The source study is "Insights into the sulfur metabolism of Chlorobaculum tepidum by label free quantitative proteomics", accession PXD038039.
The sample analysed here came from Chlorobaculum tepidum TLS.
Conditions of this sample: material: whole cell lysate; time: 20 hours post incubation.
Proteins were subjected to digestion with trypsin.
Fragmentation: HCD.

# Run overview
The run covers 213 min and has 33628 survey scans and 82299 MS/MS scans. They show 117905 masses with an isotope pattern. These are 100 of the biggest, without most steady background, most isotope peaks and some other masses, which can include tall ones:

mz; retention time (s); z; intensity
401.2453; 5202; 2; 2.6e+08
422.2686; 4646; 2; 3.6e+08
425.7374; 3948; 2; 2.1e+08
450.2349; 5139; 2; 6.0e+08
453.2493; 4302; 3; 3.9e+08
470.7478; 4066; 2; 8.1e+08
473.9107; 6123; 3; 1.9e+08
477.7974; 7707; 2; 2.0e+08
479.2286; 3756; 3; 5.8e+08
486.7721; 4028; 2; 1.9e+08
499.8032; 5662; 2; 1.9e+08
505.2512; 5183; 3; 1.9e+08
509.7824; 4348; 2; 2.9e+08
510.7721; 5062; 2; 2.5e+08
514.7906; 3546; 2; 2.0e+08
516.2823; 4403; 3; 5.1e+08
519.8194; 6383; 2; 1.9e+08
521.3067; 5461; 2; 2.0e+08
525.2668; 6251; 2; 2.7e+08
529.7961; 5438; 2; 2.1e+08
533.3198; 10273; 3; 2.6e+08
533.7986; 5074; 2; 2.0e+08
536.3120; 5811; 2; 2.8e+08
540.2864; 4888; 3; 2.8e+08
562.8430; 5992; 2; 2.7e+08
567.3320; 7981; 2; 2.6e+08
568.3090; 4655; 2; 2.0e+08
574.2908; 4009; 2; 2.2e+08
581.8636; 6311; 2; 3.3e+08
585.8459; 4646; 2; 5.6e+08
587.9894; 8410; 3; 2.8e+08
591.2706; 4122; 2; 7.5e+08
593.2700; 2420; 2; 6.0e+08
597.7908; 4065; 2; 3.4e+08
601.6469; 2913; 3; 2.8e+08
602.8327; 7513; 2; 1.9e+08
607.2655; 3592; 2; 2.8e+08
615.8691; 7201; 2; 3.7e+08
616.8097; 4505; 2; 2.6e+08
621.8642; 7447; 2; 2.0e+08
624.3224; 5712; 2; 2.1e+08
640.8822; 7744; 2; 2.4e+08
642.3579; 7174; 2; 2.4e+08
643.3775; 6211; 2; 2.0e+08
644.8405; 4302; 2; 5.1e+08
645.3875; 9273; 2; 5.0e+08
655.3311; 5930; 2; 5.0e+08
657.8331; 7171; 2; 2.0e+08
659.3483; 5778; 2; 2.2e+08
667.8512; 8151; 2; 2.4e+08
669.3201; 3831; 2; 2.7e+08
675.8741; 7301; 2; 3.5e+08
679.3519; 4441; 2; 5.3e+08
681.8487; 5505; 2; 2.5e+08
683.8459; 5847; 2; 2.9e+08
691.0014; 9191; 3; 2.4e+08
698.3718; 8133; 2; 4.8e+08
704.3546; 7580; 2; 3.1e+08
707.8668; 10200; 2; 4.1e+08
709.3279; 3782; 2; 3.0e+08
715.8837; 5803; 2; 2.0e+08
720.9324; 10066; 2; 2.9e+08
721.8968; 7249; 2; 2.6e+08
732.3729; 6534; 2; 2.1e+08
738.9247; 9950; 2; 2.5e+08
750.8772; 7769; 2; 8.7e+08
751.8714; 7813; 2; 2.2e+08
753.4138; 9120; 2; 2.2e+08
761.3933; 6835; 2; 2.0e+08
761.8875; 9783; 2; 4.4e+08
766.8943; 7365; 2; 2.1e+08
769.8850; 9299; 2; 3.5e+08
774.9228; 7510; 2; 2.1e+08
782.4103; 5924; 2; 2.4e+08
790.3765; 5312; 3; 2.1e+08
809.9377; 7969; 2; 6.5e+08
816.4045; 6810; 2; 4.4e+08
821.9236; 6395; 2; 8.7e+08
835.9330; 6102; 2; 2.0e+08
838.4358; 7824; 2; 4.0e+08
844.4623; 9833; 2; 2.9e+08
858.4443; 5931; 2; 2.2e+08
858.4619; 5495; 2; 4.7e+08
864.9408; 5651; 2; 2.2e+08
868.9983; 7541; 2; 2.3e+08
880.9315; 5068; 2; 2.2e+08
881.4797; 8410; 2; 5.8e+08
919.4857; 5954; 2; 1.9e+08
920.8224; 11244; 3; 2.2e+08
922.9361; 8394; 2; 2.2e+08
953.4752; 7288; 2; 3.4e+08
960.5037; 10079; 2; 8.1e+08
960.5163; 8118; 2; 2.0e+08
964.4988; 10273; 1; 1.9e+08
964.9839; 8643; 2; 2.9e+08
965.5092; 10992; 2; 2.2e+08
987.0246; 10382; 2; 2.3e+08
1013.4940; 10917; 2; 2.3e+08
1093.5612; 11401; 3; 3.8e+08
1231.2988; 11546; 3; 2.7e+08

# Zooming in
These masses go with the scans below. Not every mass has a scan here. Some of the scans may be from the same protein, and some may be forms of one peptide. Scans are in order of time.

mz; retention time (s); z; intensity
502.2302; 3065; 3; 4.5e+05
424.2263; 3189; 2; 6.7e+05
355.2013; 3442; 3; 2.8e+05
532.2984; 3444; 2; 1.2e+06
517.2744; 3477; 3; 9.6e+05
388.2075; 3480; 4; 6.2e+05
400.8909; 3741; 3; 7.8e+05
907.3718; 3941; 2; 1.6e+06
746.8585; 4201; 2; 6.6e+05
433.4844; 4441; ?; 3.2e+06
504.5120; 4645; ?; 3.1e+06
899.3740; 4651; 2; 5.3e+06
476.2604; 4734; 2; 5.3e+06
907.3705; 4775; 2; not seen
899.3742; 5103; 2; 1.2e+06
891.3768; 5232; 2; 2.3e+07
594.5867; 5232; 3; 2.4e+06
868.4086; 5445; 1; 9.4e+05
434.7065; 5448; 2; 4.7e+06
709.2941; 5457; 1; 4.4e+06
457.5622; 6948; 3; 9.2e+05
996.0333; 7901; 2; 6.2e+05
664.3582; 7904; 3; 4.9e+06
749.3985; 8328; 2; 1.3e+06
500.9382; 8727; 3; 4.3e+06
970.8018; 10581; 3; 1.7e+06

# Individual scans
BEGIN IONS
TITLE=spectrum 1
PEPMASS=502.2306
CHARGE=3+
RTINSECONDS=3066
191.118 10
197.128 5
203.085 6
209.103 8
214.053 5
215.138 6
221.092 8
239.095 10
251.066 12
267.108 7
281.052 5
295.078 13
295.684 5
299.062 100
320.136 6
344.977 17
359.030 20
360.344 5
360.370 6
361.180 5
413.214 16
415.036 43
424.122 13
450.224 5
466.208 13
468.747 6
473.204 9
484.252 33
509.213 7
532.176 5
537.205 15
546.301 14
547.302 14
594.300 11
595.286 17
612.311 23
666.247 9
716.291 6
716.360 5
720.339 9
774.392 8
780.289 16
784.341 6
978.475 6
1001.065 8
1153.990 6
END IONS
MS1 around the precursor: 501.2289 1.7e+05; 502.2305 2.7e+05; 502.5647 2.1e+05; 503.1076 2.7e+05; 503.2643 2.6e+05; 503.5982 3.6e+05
Peak assignments: {"y(3) +HEK": 413.214, "y(4) +A": 484.252, "y(5) +Q": 612.311, "b(2) +M[Oxidation]M[Oxidation]": 295.078, "b(3) +E": 424.122, "b(4) +I": 537.205, "b(5) +E": 666.247, "b(6) +N": 780.289, "y(5)-H2O": 594.300, "y(5)-NH3": 595.286, "b(4)-CH4SO": 473.204, "b(6)-CH4SO": 716.291, "a(4)": 509.213, "int QAHE": 466.208}
Leading candidate: M[Oxidation]M[Oxidation]EIENIQAHEK (confidence 0.99)
From: Divinyl chlorophyllide a 8-vinyl-reductase, chloroplastic (CT0995, Q8KDQ0)

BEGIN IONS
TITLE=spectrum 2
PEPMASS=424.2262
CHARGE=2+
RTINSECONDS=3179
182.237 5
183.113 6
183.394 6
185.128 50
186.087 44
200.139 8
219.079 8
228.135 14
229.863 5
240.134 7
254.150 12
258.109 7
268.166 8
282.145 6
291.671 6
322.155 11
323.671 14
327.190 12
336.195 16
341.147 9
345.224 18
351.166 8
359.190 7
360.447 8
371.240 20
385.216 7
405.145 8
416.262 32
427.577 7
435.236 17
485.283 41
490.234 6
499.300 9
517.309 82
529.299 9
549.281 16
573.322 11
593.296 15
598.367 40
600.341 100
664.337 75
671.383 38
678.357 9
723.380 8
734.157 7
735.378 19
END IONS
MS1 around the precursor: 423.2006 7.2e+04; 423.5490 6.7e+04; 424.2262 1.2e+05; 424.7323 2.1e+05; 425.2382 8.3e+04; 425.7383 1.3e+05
Peak assignments: {"y(2) +M[Oxidation]R": 322.155, "y(3) +I": 435.236, "y(4) +N": 549.281, "b(2) +AN": 186.087, "y(3)-CH4SO": 371.240, "y(4)-CH4SO": 485.283, "y(5)-CH4SO": 598.367, "b(3)-NH3": 282.145}
Leading candidate: ANLNIM[Oxidation]R (confidence 0.90)
From: Divinyl chlorophyllide a 8-vinyl-reductase, chloroplastic (CT0995, Q8KDQ0)
Looks chimeric with: LAM[Oxidation]TAAVR (2+, m/z 424.74): b(2) 185.128, y(3) 345.224, y(4) 416.262, y(5) 517.309, y(7) 735.378

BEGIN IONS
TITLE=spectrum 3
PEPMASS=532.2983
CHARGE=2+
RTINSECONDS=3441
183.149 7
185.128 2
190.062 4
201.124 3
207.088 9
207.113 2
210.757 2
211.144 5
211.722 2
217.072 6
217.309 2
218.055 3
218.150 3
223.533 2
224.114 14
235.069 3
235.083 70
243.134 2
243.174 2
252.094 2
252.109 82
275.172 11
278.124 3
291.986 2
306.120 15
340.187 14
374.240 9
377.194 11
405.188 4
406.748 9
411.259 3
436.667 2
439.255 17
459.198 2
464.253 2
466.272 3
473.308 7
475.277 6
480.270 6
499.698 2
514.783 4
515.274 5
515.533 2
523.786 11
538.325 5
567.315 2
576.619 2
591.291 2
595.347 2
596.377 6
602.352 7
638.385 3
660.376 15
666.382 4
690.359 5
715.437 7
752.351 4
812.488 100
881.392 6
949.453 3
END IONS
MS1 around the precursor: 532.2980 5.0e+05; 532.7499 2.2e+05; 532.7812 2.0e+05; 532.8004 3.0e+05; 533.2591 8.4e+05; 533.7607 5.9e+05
Peak assignments: {"y(2) +AK": 218.150, "y(3) +G": 275.172, "y(4) +V": 374.240, "y(5) +V": 473.308, "y(6) +E": 602.352, "y(7) +I": 715.437, "y(8) +P": 812.488, "y(8)++": 406.748, "y(9)++ +H": 475.277, "b(2) +NH": 252.109, "b(5) +PIE": 591.291, "b(6) +V": 690.359, "y(2)-NH3": 201.124, "y(9)-H2O++": 466.272, "b(2)-NH3": 235.083, "a(2)": 224.114, "precursor-NH3++": 523.786, "int PI-CO": 183.149, "int PI": 211.144, "int IE": 243.134, "int PIE": 340.187, "int PIEV": 439.255, "int PIEVV": 538.325, "int PIEVVG": 595.347}
Leading candidate: NHPIEVVGAK (confidence 0.99)
From: Ketol-acid reductoisomerase (NADP(+)) (ilvC, Q8KER7)

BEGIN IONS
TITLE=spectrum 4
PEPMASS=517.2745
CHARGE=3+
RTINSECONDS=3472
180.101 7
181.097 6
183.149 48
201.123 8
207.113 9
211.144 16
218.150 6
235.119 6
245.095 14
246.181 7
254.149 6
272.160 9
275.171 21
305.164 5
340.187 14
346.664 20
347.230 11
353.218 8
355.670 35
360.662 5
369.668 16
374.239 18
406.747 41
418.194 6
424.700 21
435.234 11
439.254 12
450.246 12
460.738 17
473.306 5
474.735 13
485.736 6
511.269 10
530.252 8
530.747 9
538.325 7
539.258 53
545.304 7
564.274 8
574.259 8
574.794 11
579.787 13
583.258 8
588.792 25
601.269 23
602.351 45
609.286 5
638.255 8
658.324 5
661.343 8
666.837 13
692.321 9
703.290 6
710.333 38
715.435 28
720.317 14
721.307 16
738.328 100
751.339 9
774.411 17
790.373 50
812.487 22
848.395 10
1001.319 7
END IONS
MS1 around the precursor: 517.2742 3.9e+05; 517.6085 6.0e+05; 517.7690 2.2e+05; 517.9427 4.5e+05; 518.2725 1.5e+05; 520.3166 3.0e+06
Relative to scan 3, this peptide measures about 486.22 Da heavier. Recurring here: that scan's y(2), y(3), y(4), y(5), y(6), y(7), y(8) and y(8)++. Moved by the same mass: scan 3's b(2) to 738.328 (b(6) here).
Peak assignments: {"y(2) +AK": 218.150, "y(3) +G": 275.171, "y(4) +V": 374.239, "y(5) +V": 473.306, "y(6) +E": 602.351, "y(7) +I": 715.435, "y(8) +P": 812.487, "y(8)++": 406.747, "b(5)": 601.269, "b(6) +H": 738.328, "b(6)++": 369.668, "b(7)++ +P": 418.194, "b(8)++ +I": 474.735, "b(9)++ +E": 539.258, "b(10)++ +V": 588.792, "b(12)++ +VG": 666.837, "y(2)-NH3": 201.123, "b(5)-H2O": 583.258, "b(6)-H2O": 720.317, "b(6)-NH3": 721.307, "b(6)-H2O++": 360.662, "b(9)-H2O++": 530.252, "b(9)-NH3++": 530.747, "b(10)-H2O++": 579.787, "b(12)-NH3++": 658.324, "a(6)": 710.333, "precursor-H2O+++": 511.269, "int PI-CO": 183.149, "int PI": 211.144, "int HP": 235.119, "int PIE": 340.187, "int PIEV": 439.254, "int PIEVV": 538.325}
Leading candidate: ESNRNHPIEVVGAK (confidence 0.99)
From: Ketol-acid reductoisomerase (NADP(+)) (ilvC, Q8KER7)

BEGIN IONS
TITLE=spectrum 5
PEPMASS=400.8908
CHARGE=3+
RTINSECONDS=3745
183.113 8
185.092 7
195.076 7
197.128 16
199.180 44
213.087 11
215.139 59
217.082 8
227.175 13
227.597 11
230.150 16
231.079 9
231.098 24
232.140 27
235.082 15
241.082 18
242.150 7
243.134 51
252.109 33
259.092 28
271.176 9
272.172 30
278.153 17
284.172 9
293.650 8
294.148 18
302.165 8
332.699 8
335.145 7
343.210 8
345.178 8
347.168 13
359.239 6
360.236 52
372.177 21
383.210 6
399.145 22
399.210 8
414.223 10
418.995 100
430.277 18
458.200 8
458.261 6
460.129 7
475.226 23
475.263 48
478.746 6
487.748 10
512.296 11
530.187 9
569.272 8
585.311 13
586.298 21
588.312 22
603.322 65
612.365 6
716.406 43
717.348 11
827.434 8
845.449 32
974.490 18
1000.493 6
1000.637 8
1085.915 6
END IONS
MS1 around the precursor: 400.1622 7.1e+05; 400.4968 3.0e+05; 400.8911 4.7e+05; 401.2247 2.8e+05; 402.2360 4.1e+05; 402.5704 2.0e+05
Peak assignments: no assignments
Leading candidate: unidentified

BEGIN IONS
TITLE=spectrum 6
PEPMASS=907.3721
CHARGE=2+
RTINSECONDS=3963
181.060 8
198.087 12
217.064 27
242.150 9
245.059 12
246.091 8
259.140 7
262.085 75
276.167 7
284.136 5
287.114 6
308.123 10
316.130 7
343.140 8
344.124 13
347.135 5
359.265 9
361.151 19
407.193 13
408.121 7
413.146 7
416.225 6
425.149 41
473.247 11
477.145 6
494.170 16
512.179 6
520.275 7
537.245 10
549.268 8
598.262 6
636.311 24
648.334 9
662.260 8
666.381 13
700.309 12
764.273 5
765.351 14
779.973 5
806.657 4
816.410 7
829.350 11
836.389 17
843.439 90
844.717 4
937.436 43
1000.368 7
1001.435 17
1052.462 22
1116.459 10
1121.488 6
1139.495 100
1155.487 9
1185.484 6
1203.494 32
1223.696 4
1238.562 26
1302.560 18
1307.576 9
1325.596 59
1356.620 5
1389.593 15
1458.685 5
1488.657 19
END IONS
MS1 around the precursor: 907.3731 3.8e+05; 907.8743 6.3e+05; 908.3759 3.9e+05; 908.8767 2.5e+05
Peak assignments: {"y(2) +TR": 276.167, "y(5) +GGM[Oxidation]": 537.245, "y(6) +Y": 700.309, "y(7) +E": 829.350, "y(9) +TA": 1001.435, "y(10) +D": 1116.459, "y(11) +S": 1203.494, "y(12) +V": 1302.560, "y(13) +S": 1389.593, "b(2) +M[Oxidation]N": 262.085, "b(3) +Y": 425.149, "b(4) +S": 512.179, "y(2)-NH3": 259.140, "y(4)-CH4SO": 416.225, "y(5)-CH4SO": 473.247, "y(6)-CH4SO": 636.311, "y(7)-CH4SO": 765.351, "y(8)-CH4SO": 836.389, "y(9)-CH4SO": 937.436, "y(10)-CH4SO": 1052.462, "y(11)-CH4SO": 1139.495, "y(11)-H2O": 1185.484, "y(12)-CH4SO": 1238.562, "y(13)-CH4SO": 1325.596, "y(14)-CH4SO": 1488.657, "b(2)-CH4SO": 198.087, "b(2)-NH3": 245.059, "b(3)-CH4SO": 361.151, "b(3)-NH3": 408.121, "b(4)-H2O": 494.170}
Leading candidate: M[Oxidation]NYSVSDTAEYGGM[Oxidation]TR (confidence 0.99)
From: Ketol-acid reductoisomerase (NADP(+)) (ilvC, Q8KER7)

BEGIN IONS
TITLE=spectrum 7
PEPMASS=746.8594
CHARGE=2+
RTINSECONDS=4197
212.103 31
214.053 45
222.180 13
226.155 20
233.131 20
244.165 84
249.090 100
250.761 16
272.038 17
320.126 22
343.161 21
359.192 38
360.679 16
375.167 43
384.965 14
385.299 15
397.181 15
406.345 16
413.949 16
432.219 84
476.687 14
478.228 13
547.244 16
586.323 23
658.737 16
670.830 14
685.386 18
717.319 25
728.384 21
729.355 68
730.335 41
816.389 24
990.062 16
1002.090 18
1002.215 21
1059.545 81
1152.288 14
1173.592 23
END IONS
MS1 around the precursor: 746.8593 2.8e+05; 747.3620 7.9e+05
Peak assignments: {"y(2) +PK": 244.165, "y(5) +NEV": 586.323, "y(6) +V": 685.386, "y(9) +PNY": 1059.545, "y(10) +N": 1173.592, "b(2) +TM[Oxidation]": 249.090, "b(3) +A": 320.126, "y(2)-H2O": 226.155, "int VNE": 343.161, "int PNY": 375.167, "int ANPN": 397.181, "int PNYVNE": 717.319}
Leading candidate: TM[Oxidation]ANPNYVNEVPK (confidence 0.99)
From: Uncharacterized protein (CT0164, Q8KG06)

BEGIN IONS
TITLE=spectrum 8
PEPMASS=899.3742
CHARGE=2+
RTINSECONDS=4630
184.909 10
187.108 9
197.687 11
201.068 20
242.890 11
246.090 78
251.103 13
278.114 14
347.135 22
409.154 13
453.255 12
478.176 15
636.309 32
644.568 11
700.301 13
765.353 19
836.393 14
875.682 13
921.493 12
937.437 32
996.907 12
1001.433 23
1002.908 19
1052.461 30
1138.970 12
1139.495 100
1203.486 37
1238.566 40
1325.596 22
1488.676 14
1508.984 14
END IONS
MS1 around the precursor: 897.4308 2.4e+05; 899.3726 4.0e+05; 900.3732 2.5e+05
Against scan 6, this peptide measures about 16.00 Da lighter. The peaks in common include scan 6's y(6), y(9) and y(11). Shifted by that mass: scan 6's b(2) to 246.090, b(3) to 409.154.
Peak assignments: {"y(6)": 700.301, "y(9) +TAE": 1001.433, "y(11) +SD": 1203.486, "b(2) +MN": 246.090, "b(3) +Y": 409.154, "y(6)-CH4SO": 636.309, "y(7)-CH4SO": 765.353, "y(8)-CH4SO": 836.393, "y(9)-CH4SO": 937.437, "y(10)-CH4SO": 1052.461, "y(11)-CH4SO": 1139.495, "y(12)-CH4SO": 1238.566, "y(13)-CH4SO": 1325.596, "b(4)-H2O": 478.176, "int YGG": 278.114}
Leading candidate: MNYSVSDTAEYGGM[Oxidation]TR (confidence 0.90)
From: Ketol-acid reductoisomerase (NADP(+)) (ilvC, Q8KER7)

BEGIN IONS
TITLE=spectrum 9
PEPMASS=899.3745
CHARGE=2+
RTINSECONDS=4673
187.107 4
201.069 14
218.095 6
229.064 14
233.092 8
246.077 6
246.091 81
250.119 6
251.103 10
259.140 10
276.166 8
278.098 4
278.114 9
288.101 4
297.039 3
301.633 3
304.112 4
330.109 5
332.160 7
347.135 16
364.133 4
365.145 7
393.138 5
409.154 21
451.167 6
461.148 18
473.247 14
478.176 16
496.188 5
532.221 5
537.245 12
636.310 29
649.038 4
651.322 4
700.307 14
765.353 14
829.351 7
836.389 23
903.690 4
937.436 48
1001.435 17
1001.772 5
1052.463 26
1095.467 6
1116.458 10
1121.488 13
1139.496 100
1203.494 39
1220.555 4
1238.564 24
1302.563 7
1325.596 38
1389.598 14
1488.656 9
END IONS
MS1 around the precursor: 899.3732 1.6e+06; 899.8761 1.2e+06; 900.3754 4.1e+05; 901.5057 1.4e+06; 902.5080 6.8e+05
The same precursor as scan 8. Shared peaks include scan 8's b(2), b(3), y(6), y(9) and y(11).
Peak assignments: {"y(2) +TR": 276.166, "y(5) +GGM[Oxidation]": 537.245, "y(6) +Y": 700.307, "y(7) +E": 829.351, "y(9) +TA": 1001.435, "y(10) +D": 1116.458, "y(11) +S": 1203.494, "y(12) +V": 1302.563, "y(13) +S": 1389.598, "b(2) +MN": 246.091, "b(3) +Y": 409.154, "b(4) +S": 496.188, "y(2)-NH3": 259.140, "y(5)-CH4SO": 473.247, "y(6)-CH4SO": 636.310, "y(7)-CH4SO": 765.353, "y(8)-CH4SO": 836.389, "y(9)-CH4SO": 937.436, "y(10)-CH4SO": 1052.463, "y(11)-CH4SO": 1139.496, "y(12)-CH4SO": 1238.564, "y(13)-CH4SO": 1325.596, "y(14)-CH4SO": 1488.656, "b(2)-NH3": 229.064, "b(4)-H2O": 478.176, "a(2)": 218.095, "int YGG": 278.114, "int SDT": 304.112, "int NYS-H2O": 347.135, "int NYS": 365.145}
Leading candidate: MNYSVSDTAEYGGM[Oxidation]TR (confidence 0.99)
From: Ketol-acid reductoisomerase (NADP(+)) (ilvC, Q8KER7)

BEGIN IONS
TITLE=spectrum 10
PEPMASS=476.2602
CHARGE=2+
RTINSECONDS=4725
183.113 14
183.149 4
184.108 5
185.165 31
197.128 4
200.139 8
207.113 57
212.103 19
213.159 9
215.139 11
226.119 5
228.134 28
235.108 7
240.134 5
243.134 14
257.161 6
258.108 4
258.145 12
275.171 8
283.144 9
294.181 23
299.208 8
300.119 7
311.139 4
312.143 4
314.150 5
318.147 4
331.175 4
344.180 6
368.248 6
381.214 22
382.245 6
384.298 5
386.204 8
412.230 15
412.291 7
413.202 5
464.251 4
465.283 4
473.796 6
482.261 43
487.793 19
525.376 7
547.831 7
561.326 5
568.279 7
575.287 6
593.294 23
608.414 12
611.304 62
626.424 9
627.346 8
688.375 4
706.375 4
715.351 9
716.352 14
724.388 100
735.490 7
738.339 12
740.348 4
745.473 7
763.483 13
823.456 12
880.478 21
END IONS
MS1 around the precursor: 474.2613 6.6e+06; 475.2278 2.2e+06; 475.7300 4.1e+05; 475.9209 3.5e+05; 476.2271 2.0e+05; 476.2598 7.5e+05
Peak assignments: {"y(2) +FK": 294.181, "y(3) +S": 381.214, "y(4) +T": 482.261, "y(5) +E": 611.304, "y(6) +I": 724.388, "y(7) +V": 823.456, "y(7)++": 412.230, "y(8) +G": 880.478, "b(3) +AGV": 228.134, "y(4)-H2O": 464.251, "y(5)-H2O": 593.294, "y(6)-H2O": 706.375, "a(3)": 200.139, "int VI-CO": 185.165, "int SF-CO": 207.113, "int VI": 213.159, "int IE-CO": 215.139, "int SF": 235.108, "int IE": 243.134, "int IET": 344.180}
Leading candidate: AGVIETSFK (confidence 0.99)
From: Ketol-acid reductoisomerase (NADP(+)) (ilvC, Q8KER7)

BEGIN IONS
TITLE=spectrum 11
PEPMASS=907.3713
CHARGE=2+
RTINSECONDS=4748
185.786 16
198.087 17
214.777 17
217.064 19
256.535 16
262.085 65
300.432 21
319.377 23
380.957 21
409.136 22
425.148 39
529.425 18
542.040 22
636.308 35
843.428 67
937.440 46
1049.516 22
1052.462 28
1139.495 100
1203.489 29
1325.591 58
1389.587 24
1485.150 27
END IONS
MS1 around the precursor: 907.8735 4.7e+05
The same precursor as scan 6, but 13 min later. The peaks in common include scan 6's b(2), b(3), y(11) and y(13).
Peak assignments: {"y(11)": 1203.489, "y(13) +SV": 1389.587, "b(2) +M[Oxidation]N": 262.085, "b(3) +Y": 425.148, "y(6)-CH4SO": 636.308, "y(9)-CH4SO": 937.440, "y(10)-CH4SO": 1052.462, "y(11)-CH4SO": 1139.495, "y(13)-CH4SO": 1325.591, "b(2)-CH4SO": 198.087}
Leading candidate: M[Oxidation]NYSVSDTAEYGGM[Oxidation]TR (confidence 0.60)
From: Ketol-acid reductoisomerase (NADP(+)) (ilvC, Q8KER7), if the peptide is right

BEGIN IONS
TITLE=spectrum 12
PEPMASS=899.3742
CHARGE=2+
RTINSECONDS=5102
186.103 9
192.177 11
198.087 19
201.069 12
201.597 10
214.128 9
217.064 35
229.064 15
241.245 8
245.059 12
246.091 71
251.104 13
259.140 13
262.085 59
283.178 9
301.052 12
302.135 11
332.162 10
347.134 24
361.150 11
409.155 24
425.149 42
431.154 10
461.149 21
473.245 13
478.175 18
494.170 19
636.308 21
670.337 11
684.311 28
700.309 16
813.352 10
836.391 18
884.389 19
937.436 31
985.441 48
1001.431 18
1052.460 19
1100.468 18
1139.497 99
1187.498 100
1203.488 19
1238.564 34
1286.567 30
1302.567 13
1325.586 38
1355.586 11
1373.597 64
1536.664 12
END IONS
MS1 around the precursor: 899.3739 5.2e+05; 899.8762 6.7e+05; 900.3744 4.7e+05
Against scan 6, this peptide measures about 16.00 Da lighter. Recurring here: scan 6's b(2) and b(3). Shifted by that mass: scan 6's y(6) to 684.311, y(7) to 813.352, y(9) to 985.441, y(10) to 1100.468, y(11) to 1187.498.
Peak assignments: {"y(6)": 684.311, "y(7) +E": 813.352, "y(8) +A": 884.389, "y(9) +T": 985.441, "y(10) +D": 1100.468, "y(11) +S": 1187.498, "y(12) +V": 1286.567, "y(13) +S": 1373.597, "y(14) +Y": 1536.664, "b(2) +M[Oxidation]N": 262.085, "b(3) +Y": 425.149, "y(2)-NH3": 259.140, "y(13)-H2O": 1355.586, "b(2)-CH4SO": 198.087, "b(2)-NH3": 245.059, "b(3)-CH4SO": 361.150, "b(4)-H2O": 494.170, "int GGM": 246.091, "int YS": 251.104, "int VSD": 302.135, "int YGGM": 409.155}
Leading candidate: M[Oxidation]NYSVSDTAEYGGMTR (confidence 0.99)
From: Ketol-acid reductoisomerase (NADP(+)) (ilvC, Q8KER7)

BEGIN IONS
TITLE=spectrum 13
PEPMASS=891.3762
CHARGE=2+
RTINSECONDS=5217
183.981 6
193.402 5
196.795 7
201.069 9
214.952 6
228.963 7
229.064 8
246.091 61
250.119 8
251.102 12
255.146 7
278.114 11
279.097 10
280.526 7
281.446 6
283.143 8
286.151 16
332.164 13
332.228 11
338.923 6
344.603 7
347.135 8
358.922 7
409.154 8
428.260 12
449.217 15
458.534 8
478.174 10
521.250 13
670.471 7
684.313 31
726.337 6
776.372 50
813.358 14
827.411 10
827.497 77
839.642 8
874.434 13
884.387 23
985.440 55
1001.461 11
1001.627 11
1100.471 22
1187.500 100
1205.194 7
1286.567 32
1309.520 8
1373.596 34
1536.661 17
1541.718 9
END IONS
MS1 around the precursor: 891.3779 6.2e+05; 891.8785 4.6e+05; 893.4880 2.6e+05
Relative to scan 8, the neutral mass is about 16.00 Da lighter. Shared peaks include scan 8's b(2) and b(3). Shifted by that mass: scan 8's y(6) to 684.313, y(9) to 985.440, y(11) to 1187.500.
Peak assignments: {"y(5)": 521.250, "y(6) +Y": 684.313, "y(7) +E": 813.358, "y(8) +A": 884.387, "y(9) +T": 985.440, "y(10) +D": 1100.471, "y(11) +S": 1187.500, "y(12) +V": 1286.567, "y(13) +S": 1373.596, "y(14) +Y": 1536.661, "b(2) +MN": 246.091, "b(3) +Y": 409.154, "b(2)-NH3": 229.064, "b(4)-H2O": 478.174, "int NY-CO": 250.119, "int YS": 251.102, "int NY": 278.114}
Leading candidate: MNYSVSDTAEYGGMTR (confidence 0.99)
From: Ketol-acid reductoisomerase (NADP(+)) (ilvC, Q8KER7)

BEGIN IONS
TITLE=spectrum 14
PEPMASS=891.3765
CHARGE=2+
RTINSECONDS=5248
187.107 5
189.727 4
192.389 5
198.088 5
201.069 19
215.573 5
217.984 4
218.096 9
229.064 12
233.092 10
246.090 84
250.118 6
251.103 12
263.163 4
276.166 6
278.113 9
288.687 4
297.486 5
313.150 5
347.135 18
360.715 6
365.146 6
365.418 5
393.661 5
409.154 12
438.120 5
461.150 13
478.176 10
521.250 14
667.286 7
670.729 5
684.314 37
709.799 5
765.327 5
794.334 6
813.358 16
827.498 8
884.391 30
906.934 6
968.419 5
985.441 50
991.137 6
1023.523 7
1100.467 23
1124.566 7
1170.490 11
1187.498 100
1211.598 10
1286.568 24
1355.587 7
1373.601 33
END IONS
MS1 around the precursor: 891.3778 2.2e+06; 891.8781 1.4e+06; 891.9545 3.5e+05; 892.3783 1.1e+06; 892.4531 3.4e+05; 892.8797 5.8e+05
The same precursor as scan 13. The peaks in common include that scan's y(6), y(7), y(8), y(9), y(10), y(11), y(12) and y(13).
Peak assignments: {"y(2) +TR": 276.166, "y(5) +GGM": 521.250, "y(6) +Y": 684.314, "y(7) +E": 813.358, "y(8) +A": 884.391, "y(9) +T": 985.441, "y(10) +D": 1100.467, "y(11) +S": 1187.498, "y(12) +V": 1286.568, "y(13) +S": 1373.601, "b(2) +MN": 246.090, "b(3) +Y": 409.154, "y(6)-NH3": 667.286, "y(9)-NH3": 968.419, "y(13)-H2O": 1355.587, "b(2)-NH3": 229.064, "b(4)-H2O": 478.176, "a(2)": 218.096, "int SV": 187.107, "int YS-H2O": 233.092, "int NY-CO": 250.118, "int YS": 251.103, "int NY": 278.113, "int GGMT": 347.135, "int NYS": 365.146}
Leading candidate: MNYSVSDTAEYGGMTR (confidence 0.99)
From: Ketol-acid reductoisomerase (NADP(+)) (ilvC, Q8KER7)

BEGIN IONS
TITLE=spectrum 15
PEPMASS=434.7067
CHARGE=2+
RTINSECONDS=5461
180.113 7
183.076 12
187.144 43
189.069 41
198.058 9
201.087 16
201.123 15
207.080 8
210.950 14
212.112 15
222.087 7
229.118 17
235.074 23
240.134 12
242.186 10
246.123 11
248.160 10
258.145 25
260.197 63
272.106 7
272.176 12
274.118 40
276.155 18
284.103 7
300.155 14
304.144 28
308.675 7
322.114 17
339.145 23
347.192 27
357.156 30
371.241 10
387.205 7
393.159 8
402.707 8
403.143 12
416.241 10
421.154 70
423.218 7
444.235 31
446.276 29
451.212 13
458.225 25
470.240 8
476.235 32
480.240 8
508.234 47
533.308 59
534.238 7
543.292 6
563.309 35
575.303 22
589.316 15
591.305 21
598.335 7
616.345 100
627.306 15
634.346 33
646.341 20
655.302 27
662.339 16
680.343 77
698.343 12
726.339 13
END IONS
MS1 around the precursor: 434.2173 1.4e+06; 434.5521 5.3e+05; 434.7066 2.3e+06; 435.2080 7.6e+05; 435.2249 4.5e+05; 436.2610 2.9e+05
Peak assignments: {"y(2) +LK": 260.197, "y(3) +W": 446.276, "y(4) +S": 533.308, "y(5) +M[Oxidation]": 680.343, "b(2) +GM": 189.069, "y(2)-H2O": 242.186, "y(5)-CH4SO": 616.345, "y(5)-H2O": 662.339, "b(3)-CH4SO": 272.106, "precursor-CH4SO++": 402.707, "int SWL": 387.205, "int M[Oxidation]SW-H2O": 403.143, "int M[Oxidation]SW": 421.154, "int M[Oxidation]SWL": 534.238}
Leading candidate: GMM[Oxidation]SWLK (confidence 0.99)
From: Ketol-acid reductoisomerase (NADP(+)) (ilvC, Q8KER7)

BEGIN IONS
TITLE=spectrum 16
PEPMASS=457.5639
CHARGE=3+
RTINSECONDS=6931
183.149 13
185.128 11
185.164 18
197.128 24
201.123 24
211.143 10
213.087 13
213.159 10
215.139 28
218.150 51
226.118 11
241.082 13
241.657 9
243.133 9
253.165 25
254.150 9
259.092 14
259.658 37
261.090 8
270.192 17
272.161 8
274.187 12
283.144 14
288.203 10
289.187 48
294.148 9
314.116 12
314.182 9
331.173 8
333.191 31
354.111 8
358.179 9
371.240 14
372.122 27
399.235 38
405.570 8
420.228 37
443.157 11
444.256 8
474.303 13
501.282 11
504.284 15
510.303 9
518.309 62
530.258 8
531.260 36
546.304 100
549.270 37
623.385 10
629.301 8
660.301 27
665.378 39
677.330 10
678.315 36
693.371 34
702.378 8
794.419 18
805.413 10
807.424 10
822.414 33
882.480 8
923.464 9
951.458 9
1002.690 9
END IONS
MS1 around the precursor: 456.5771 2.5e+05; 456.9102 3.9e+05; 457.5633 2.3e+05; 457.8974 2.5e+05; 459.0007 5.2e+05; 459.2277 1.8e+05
Peak assignments: {"y(2) +AK": 218.150, "y(3) +A": 289.187, "y(4) +M": 420.228, "y(5) +E": 549.270, "y(6) +E": 678.315, "y(10)++": 629.301, "b(2) +LR": 270.192, "b(3) +E": 399.235, "b(4) +F": 546.304, "b(5) +F": 693.371, "b(6) +E": 822.414, "b(7) +E": 951.458, "y(2)-NH3": 201.123, "y(3)-NH3": 272.161, "y(5)-H2O": 531.260, "y(6)-H2O": 660.301, "b(2)-NH3": 253.165, "a(3)": 371.240, "a(4)": 518.309, "a(5)": 665.378, "a(6)": 794.419, "a(7)": 923.464, "int EE-H2O": 241.082, "int EE": 259.092, "int EM": 261.090}
Leading candidate: LREFFEEMAAK (confidence 0.99)
From: Divinyl chlorophyllide a 8-vinyl-reductase, chloroplastic (CT0995, Q8KDQ0)

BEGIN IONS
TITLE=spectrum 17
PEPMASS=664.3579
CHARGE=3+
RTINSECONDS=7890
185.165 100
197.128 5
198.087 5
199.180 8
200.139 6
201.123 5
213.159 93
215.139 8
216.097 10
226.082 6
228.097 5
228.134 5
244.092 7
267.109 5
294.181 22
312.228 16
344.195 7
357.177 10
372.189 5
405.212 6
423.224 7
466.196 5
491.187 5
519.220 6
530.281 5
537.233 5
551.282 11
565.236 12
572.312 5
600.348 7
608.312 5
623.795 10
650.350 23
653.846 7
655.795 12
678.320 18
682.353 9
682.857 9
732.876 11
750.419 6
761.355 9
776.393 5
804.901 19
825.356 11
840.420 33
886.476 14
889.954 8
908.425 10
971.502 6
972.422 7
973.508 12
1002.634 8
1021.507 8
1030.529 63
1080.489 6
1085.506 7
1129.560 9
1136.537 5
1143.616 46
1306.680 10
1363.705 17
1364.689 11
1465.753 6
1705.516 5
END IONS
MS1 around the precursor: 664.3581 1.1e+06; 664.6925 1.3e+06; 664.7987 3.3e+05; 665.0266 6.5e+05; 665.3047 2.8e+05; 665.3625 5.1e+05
Peak assignments: {"y(2) +FK": 294.181, "y(3) +E": 423.224, "y(4) +Q": 551.282, "y(5) +V": 650.350, "y(7) +HV": 886.476, "y(8) +S": 973.508, "y(9) +G": 1030.529, "y(10) +I": 1143.616, "y(10)++": 572.312, "y(11) +Y": 1306.680, "y(11)++": 653.846, "y(12) +G": 1363.705, "y(12)++": 682.353, "y(13)++ +T": 732.876, "y(14)++ +S": 776.393, "y(15)++ +G": 804.901, "y(16)++ +A": 840.420, "y(17)++ +V": 889.954, "b(2) +VL": 213.159, "b(3) +V": 312.228, "y(3)-H2O": 405.212, "a(2)": 185.165, "int AGS-H2O": 198.087, "int VQ-CO": 200.139, "int AGS": 216.097, "int VQ": 228.134, "int VQE": 357.177, "y(12)++ iso1": 682.857}
Leading candidate: VLVAGSTGYIGSHVVQEFK (confidence 0.99)
From: Divinyl chlorophyllide a 8-vinyl-reductase, chloroplastic (CT0995, Q8KDQ0)

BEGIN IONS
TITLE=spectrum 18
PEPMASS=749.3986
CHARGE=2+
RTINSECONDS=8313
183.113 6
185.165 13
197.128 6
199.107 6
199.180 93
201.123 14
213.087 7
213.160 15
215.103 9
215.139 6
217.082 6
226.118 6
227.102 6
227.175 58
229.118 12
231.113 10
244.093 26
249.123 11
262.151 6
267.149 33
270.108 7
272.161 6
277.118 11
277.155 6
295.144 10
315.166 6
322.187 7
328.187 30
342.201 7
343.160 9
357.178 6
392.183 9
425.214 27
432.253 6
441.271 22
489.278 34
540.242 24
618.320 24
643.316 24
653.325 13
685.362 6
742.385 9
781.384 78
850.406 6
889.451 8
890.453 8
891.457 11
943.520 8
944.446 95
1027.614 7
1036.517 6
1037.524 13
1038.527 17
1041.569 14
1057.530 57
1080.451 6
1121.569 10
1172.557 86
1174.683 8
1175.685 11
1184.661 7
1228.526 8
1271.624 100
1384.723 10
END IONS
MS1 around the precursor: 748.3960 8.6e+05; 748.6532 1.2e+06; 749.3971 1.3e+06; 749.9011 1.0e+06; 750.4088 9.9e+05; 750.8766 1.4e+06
Peak assignments: {"y(2) +SR": 262.151, "y(4) +GL": 432.253, "y(5) +G": 489.278, "y(6) +E": 618.320, "y(7) +Y": 781.384, "y(8) +Y": 944.446, "y(9) +L": 1057.530, "y(10) +D": 1172.557, "y(11) +V": 1271.624, "b(2) +LI": 227.175, "b(4) +VD": 441.271, "a(2)": 199.180, "int LS-H2O": 183.113, "int IV-CO": 185.165, "int LS": 201.123, "int IV": 213.160, "int VD": 215.103, "int DL": 229.118, "int EGG": 244.093, "int LY": 277.155, "int GGLS": 315.166, "int IVD": 328.187, "int EGGL": 357.178, "int DLY": 392.183}
Leading candidate: LIVDLYYEGGLSR (confidence 0.99)
From: Ketol-acid reductoisomerase (NADP(+)) (ilvC, Q8KER7)

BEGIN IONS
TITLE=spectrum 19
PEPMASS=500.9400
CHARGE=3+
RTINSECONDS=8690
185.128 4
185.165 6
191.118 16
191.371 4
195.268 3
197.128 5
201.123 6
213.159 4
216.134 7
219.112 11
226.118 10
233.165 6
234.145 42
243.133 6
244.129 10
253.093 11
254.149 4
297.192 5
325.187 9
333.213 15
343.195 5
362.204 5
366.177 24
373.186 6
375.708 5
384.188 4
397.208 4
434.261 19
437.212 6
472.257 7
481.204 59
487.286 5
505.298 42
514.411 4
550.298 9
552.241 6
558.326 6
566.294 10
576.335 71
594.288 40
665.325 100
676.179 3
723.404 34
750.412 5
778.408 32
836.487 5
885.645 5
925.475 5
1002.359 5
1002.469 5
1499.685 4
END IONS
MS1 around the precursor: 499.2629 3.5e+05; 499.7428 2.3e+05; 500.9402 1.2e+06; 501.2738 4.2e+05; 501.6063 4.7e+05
Peak assignments: {"y(2) +SK": 234.145, "y(3) +V": 333.213, "y(4) +T": 434.261, "y(5) +A": 505.298, "y(6) +A": 576.335, "y(7) +F": 723.404, "y(7)++": 362.204, "y(8) +L": 836.487, "b(3) +DIH": 366.177, "b(4) +D": 481.204, "b(5) +I": 594.288, "b(6) +A": 665.325, "b(7) +L": 778.408, "b(8) +F": 925.475, "y(2)-H2O": 216.134, "y(5)-H2O": 487.286, "y(6)-H2O": 558.326, "a(2)": 201.123, "a(5)": 566.294, "a(7)": 750.412, "int IA": 185.128, "int FA-CO": 191.118, "int FA": 219.112, "int AAT-H2O": 226.118, "int AAT": 244.129, "int HD": 253.093, "int AATV": 343.195, "int HDIA": 437.212}
Leading candidate: DIHDIALFAATVSK (confidence 0.99)
From: Divinyl chlorophyllide a 8-vinyl-reductase, chloroplastic (CT0995, Q8KDQ0)

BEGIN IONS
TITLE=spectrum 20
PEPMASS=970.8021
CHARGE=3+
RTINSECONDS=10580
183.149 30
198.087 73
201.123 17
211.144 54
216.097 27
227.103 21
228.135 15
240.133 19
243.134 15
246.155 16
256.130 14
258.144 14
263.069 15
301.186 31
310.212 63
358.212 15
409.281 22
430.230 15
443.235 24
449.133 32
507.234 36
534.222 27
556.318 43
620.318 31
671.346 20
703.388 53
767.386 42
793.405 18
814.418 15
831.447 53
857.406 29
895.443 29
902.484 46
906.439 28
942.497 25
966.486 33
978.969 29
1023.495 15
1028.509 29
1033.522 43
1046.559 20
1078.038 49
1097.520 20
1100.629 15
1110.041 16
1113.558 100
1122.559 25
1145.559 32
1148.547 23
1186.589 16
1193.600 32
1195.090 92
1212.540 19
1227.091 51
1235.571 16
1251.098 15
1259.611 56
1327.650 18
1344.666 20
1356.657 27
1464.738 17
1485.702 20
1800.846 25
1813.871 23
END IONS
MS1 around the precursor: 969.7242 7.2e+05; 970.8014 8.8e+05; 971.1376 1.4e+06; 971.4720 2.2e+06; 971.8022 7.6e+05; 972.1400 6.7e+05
Peak assignments: {"y(2) +AR": 246.155, "y(4) +NM[Oxidation]": 507.234, "y(5) +L": 620.318, "y(6) +F": 767.386, "y(7) +Q": 895.443, "y(8) +A": 966.486, "y(9) +M": 1097.520, "y(10) +D": 1212.540, "y(19)++": 1110.041, "y(20)++ +A": 1145.559, "y(21)++ +Y": 1227.091, "b(3) +ASG": 216.097, "b(10)": 1046.559, "b(14)": 1464.738, "b(17) +FSD": 1813.871, "b(23)++": 1259.611, "y(4)-CH4SO": 443.235, "y(5)-CH4SO": 556.318, "y(6)-CH4SO": 703.388, "y(7)-CH4SO": 831.447, "y(8)-CH4SO": 902.484, "y(9)-CH4SO": 1033.522, "y(10)-CH4SO": 1148.547, "y(19)-CH4SO++": 1078.038, "y(20)-CH4SO++": 1113.558, "y(21)-CH4SO++": 1195.090, "b(3)-H2O": 198.087, "b(23)-NH3++": 1251.098, "int SGL-H2O": 240.133, "int PTG": 256.130, "int SGL": 258.144}
Leading candidate: ASGLEYAVVRPTGYFSDMAQFLNM[Oxidation]AR (confidence 0.99)
From: Divinyl chlorophyllide a 8-vinyl-reductase, chloroplastic (CT0995, Q8KDQ0)

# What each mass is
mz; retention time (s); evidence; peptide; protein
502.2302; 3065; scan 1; M[Oxidation]M[Oxidation]EIENIQAHEK; Divinyl chlorophyllide a 8-vinyl-reductase, chloroplastic (Q8KDQ0)
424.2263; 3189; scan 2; ANLNIM[Oxidation]R; Divinyl chlorophyllide a 8-vinyl-reductase, chloroplastic (Q8KDQ0)
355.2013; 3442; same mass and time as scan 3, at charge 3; NHPIEVVGAK; ilvC
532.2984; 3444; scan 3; NHPIEVVGAK; ilvC
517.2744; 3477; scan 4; ESNRNHPIEVVGAK; ilvC
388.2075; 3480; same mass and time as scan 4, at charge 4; ESNRNHPIEVVGAK; ilvC
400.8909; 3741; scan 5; unknown; -
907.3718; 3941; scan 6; M[Oxidation]NYSVSDTAEYGGM[Oxidation]TR; ilvC
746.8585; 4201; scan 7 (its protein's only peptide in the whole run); TM[Oxidation]ANPNYVNEVPK; Uncharacterized protein (Q8KG06) (rests on one peptide)
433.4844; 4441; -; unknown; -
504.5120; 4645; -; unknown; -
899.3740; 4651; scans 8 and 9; MNYSVSDTAEYGGM[Oxidation]TR; ilvC
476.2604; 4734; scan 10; AGVIETSFK; ilvC
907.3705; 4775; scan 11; M[Oxidation]NYSVSDTAEYGGM[Oxidation]TR (uncertain); ilvC, if the peptide is right
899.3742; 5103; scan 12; M[Oxidation]NYSVSDTAEYGGMTR; ilvC
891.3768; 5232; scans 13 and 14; MNYSVSDTAEYGGMTR; ilvC
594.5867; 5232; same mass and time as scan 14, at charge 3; MNYSVSDTAEYGGMTR; ilvC
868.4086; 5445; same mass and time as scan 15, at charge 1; GMM[Oxidation]SWLK; ilvC
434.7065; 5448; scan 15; GMM[Oxidation]SWLK; ilvC
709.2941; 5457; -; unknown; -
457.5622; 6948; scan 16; LREFFEEMAAK; Divinyl chlorophyllide a 8-vinyl-reductase, chloroplastic (Q8KDQ0)
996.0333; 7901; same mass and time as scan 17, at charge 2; VLVAGSTGYIGSHVVQEFK; Divinyl chlorophyllide a 8-vinyl-reductase, chloroplastic (Q8KDQ0)
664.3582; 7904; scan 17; VLVAGSTGYIGSHVVQEFK; Divinyl chlorophyllide a 8-vinyl-reductase, chloroplastic (Q8KDQ0)
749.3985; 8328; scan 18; LIVDLYYEGGLSR; ilvC
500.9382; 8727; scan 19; DIHDIALFAATVSK; Divinyl chlorophyllide a 8-vinyl-reductase, chloroplastic (Q8KDQ0)
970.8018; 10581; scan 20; ASGLEYAVVRPTGYFSDMAQFLNM[Oxidation]AR; Divinyl chlorophyllide a 8-vinyl-reductase, chloroplastic (Q8KDQ0)

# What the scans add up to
- Scans 1, 2, 16, 17, 19 and 20: 6 peptides of Divinyl chlorophyllide a 8-vinyl-reductase, chloroplastic (CT0995, Q8KDQ0). These scans cover residues 4-22, 99-105, 126-137, 144-169, 254-267 and 280-290 of its 292 residues.
- Scans 3, 4, 6, 8, 9, 10, 12, 13, 14, 15 and 18: 6 peptides of Ketol-acid reductoisomerase (NADP(+)) (ilvC, Q8KER7). These scans cover residues 176-184, 233-261, 306-319 and 322-328 of its 330 residues. Scan 11 may belong here too.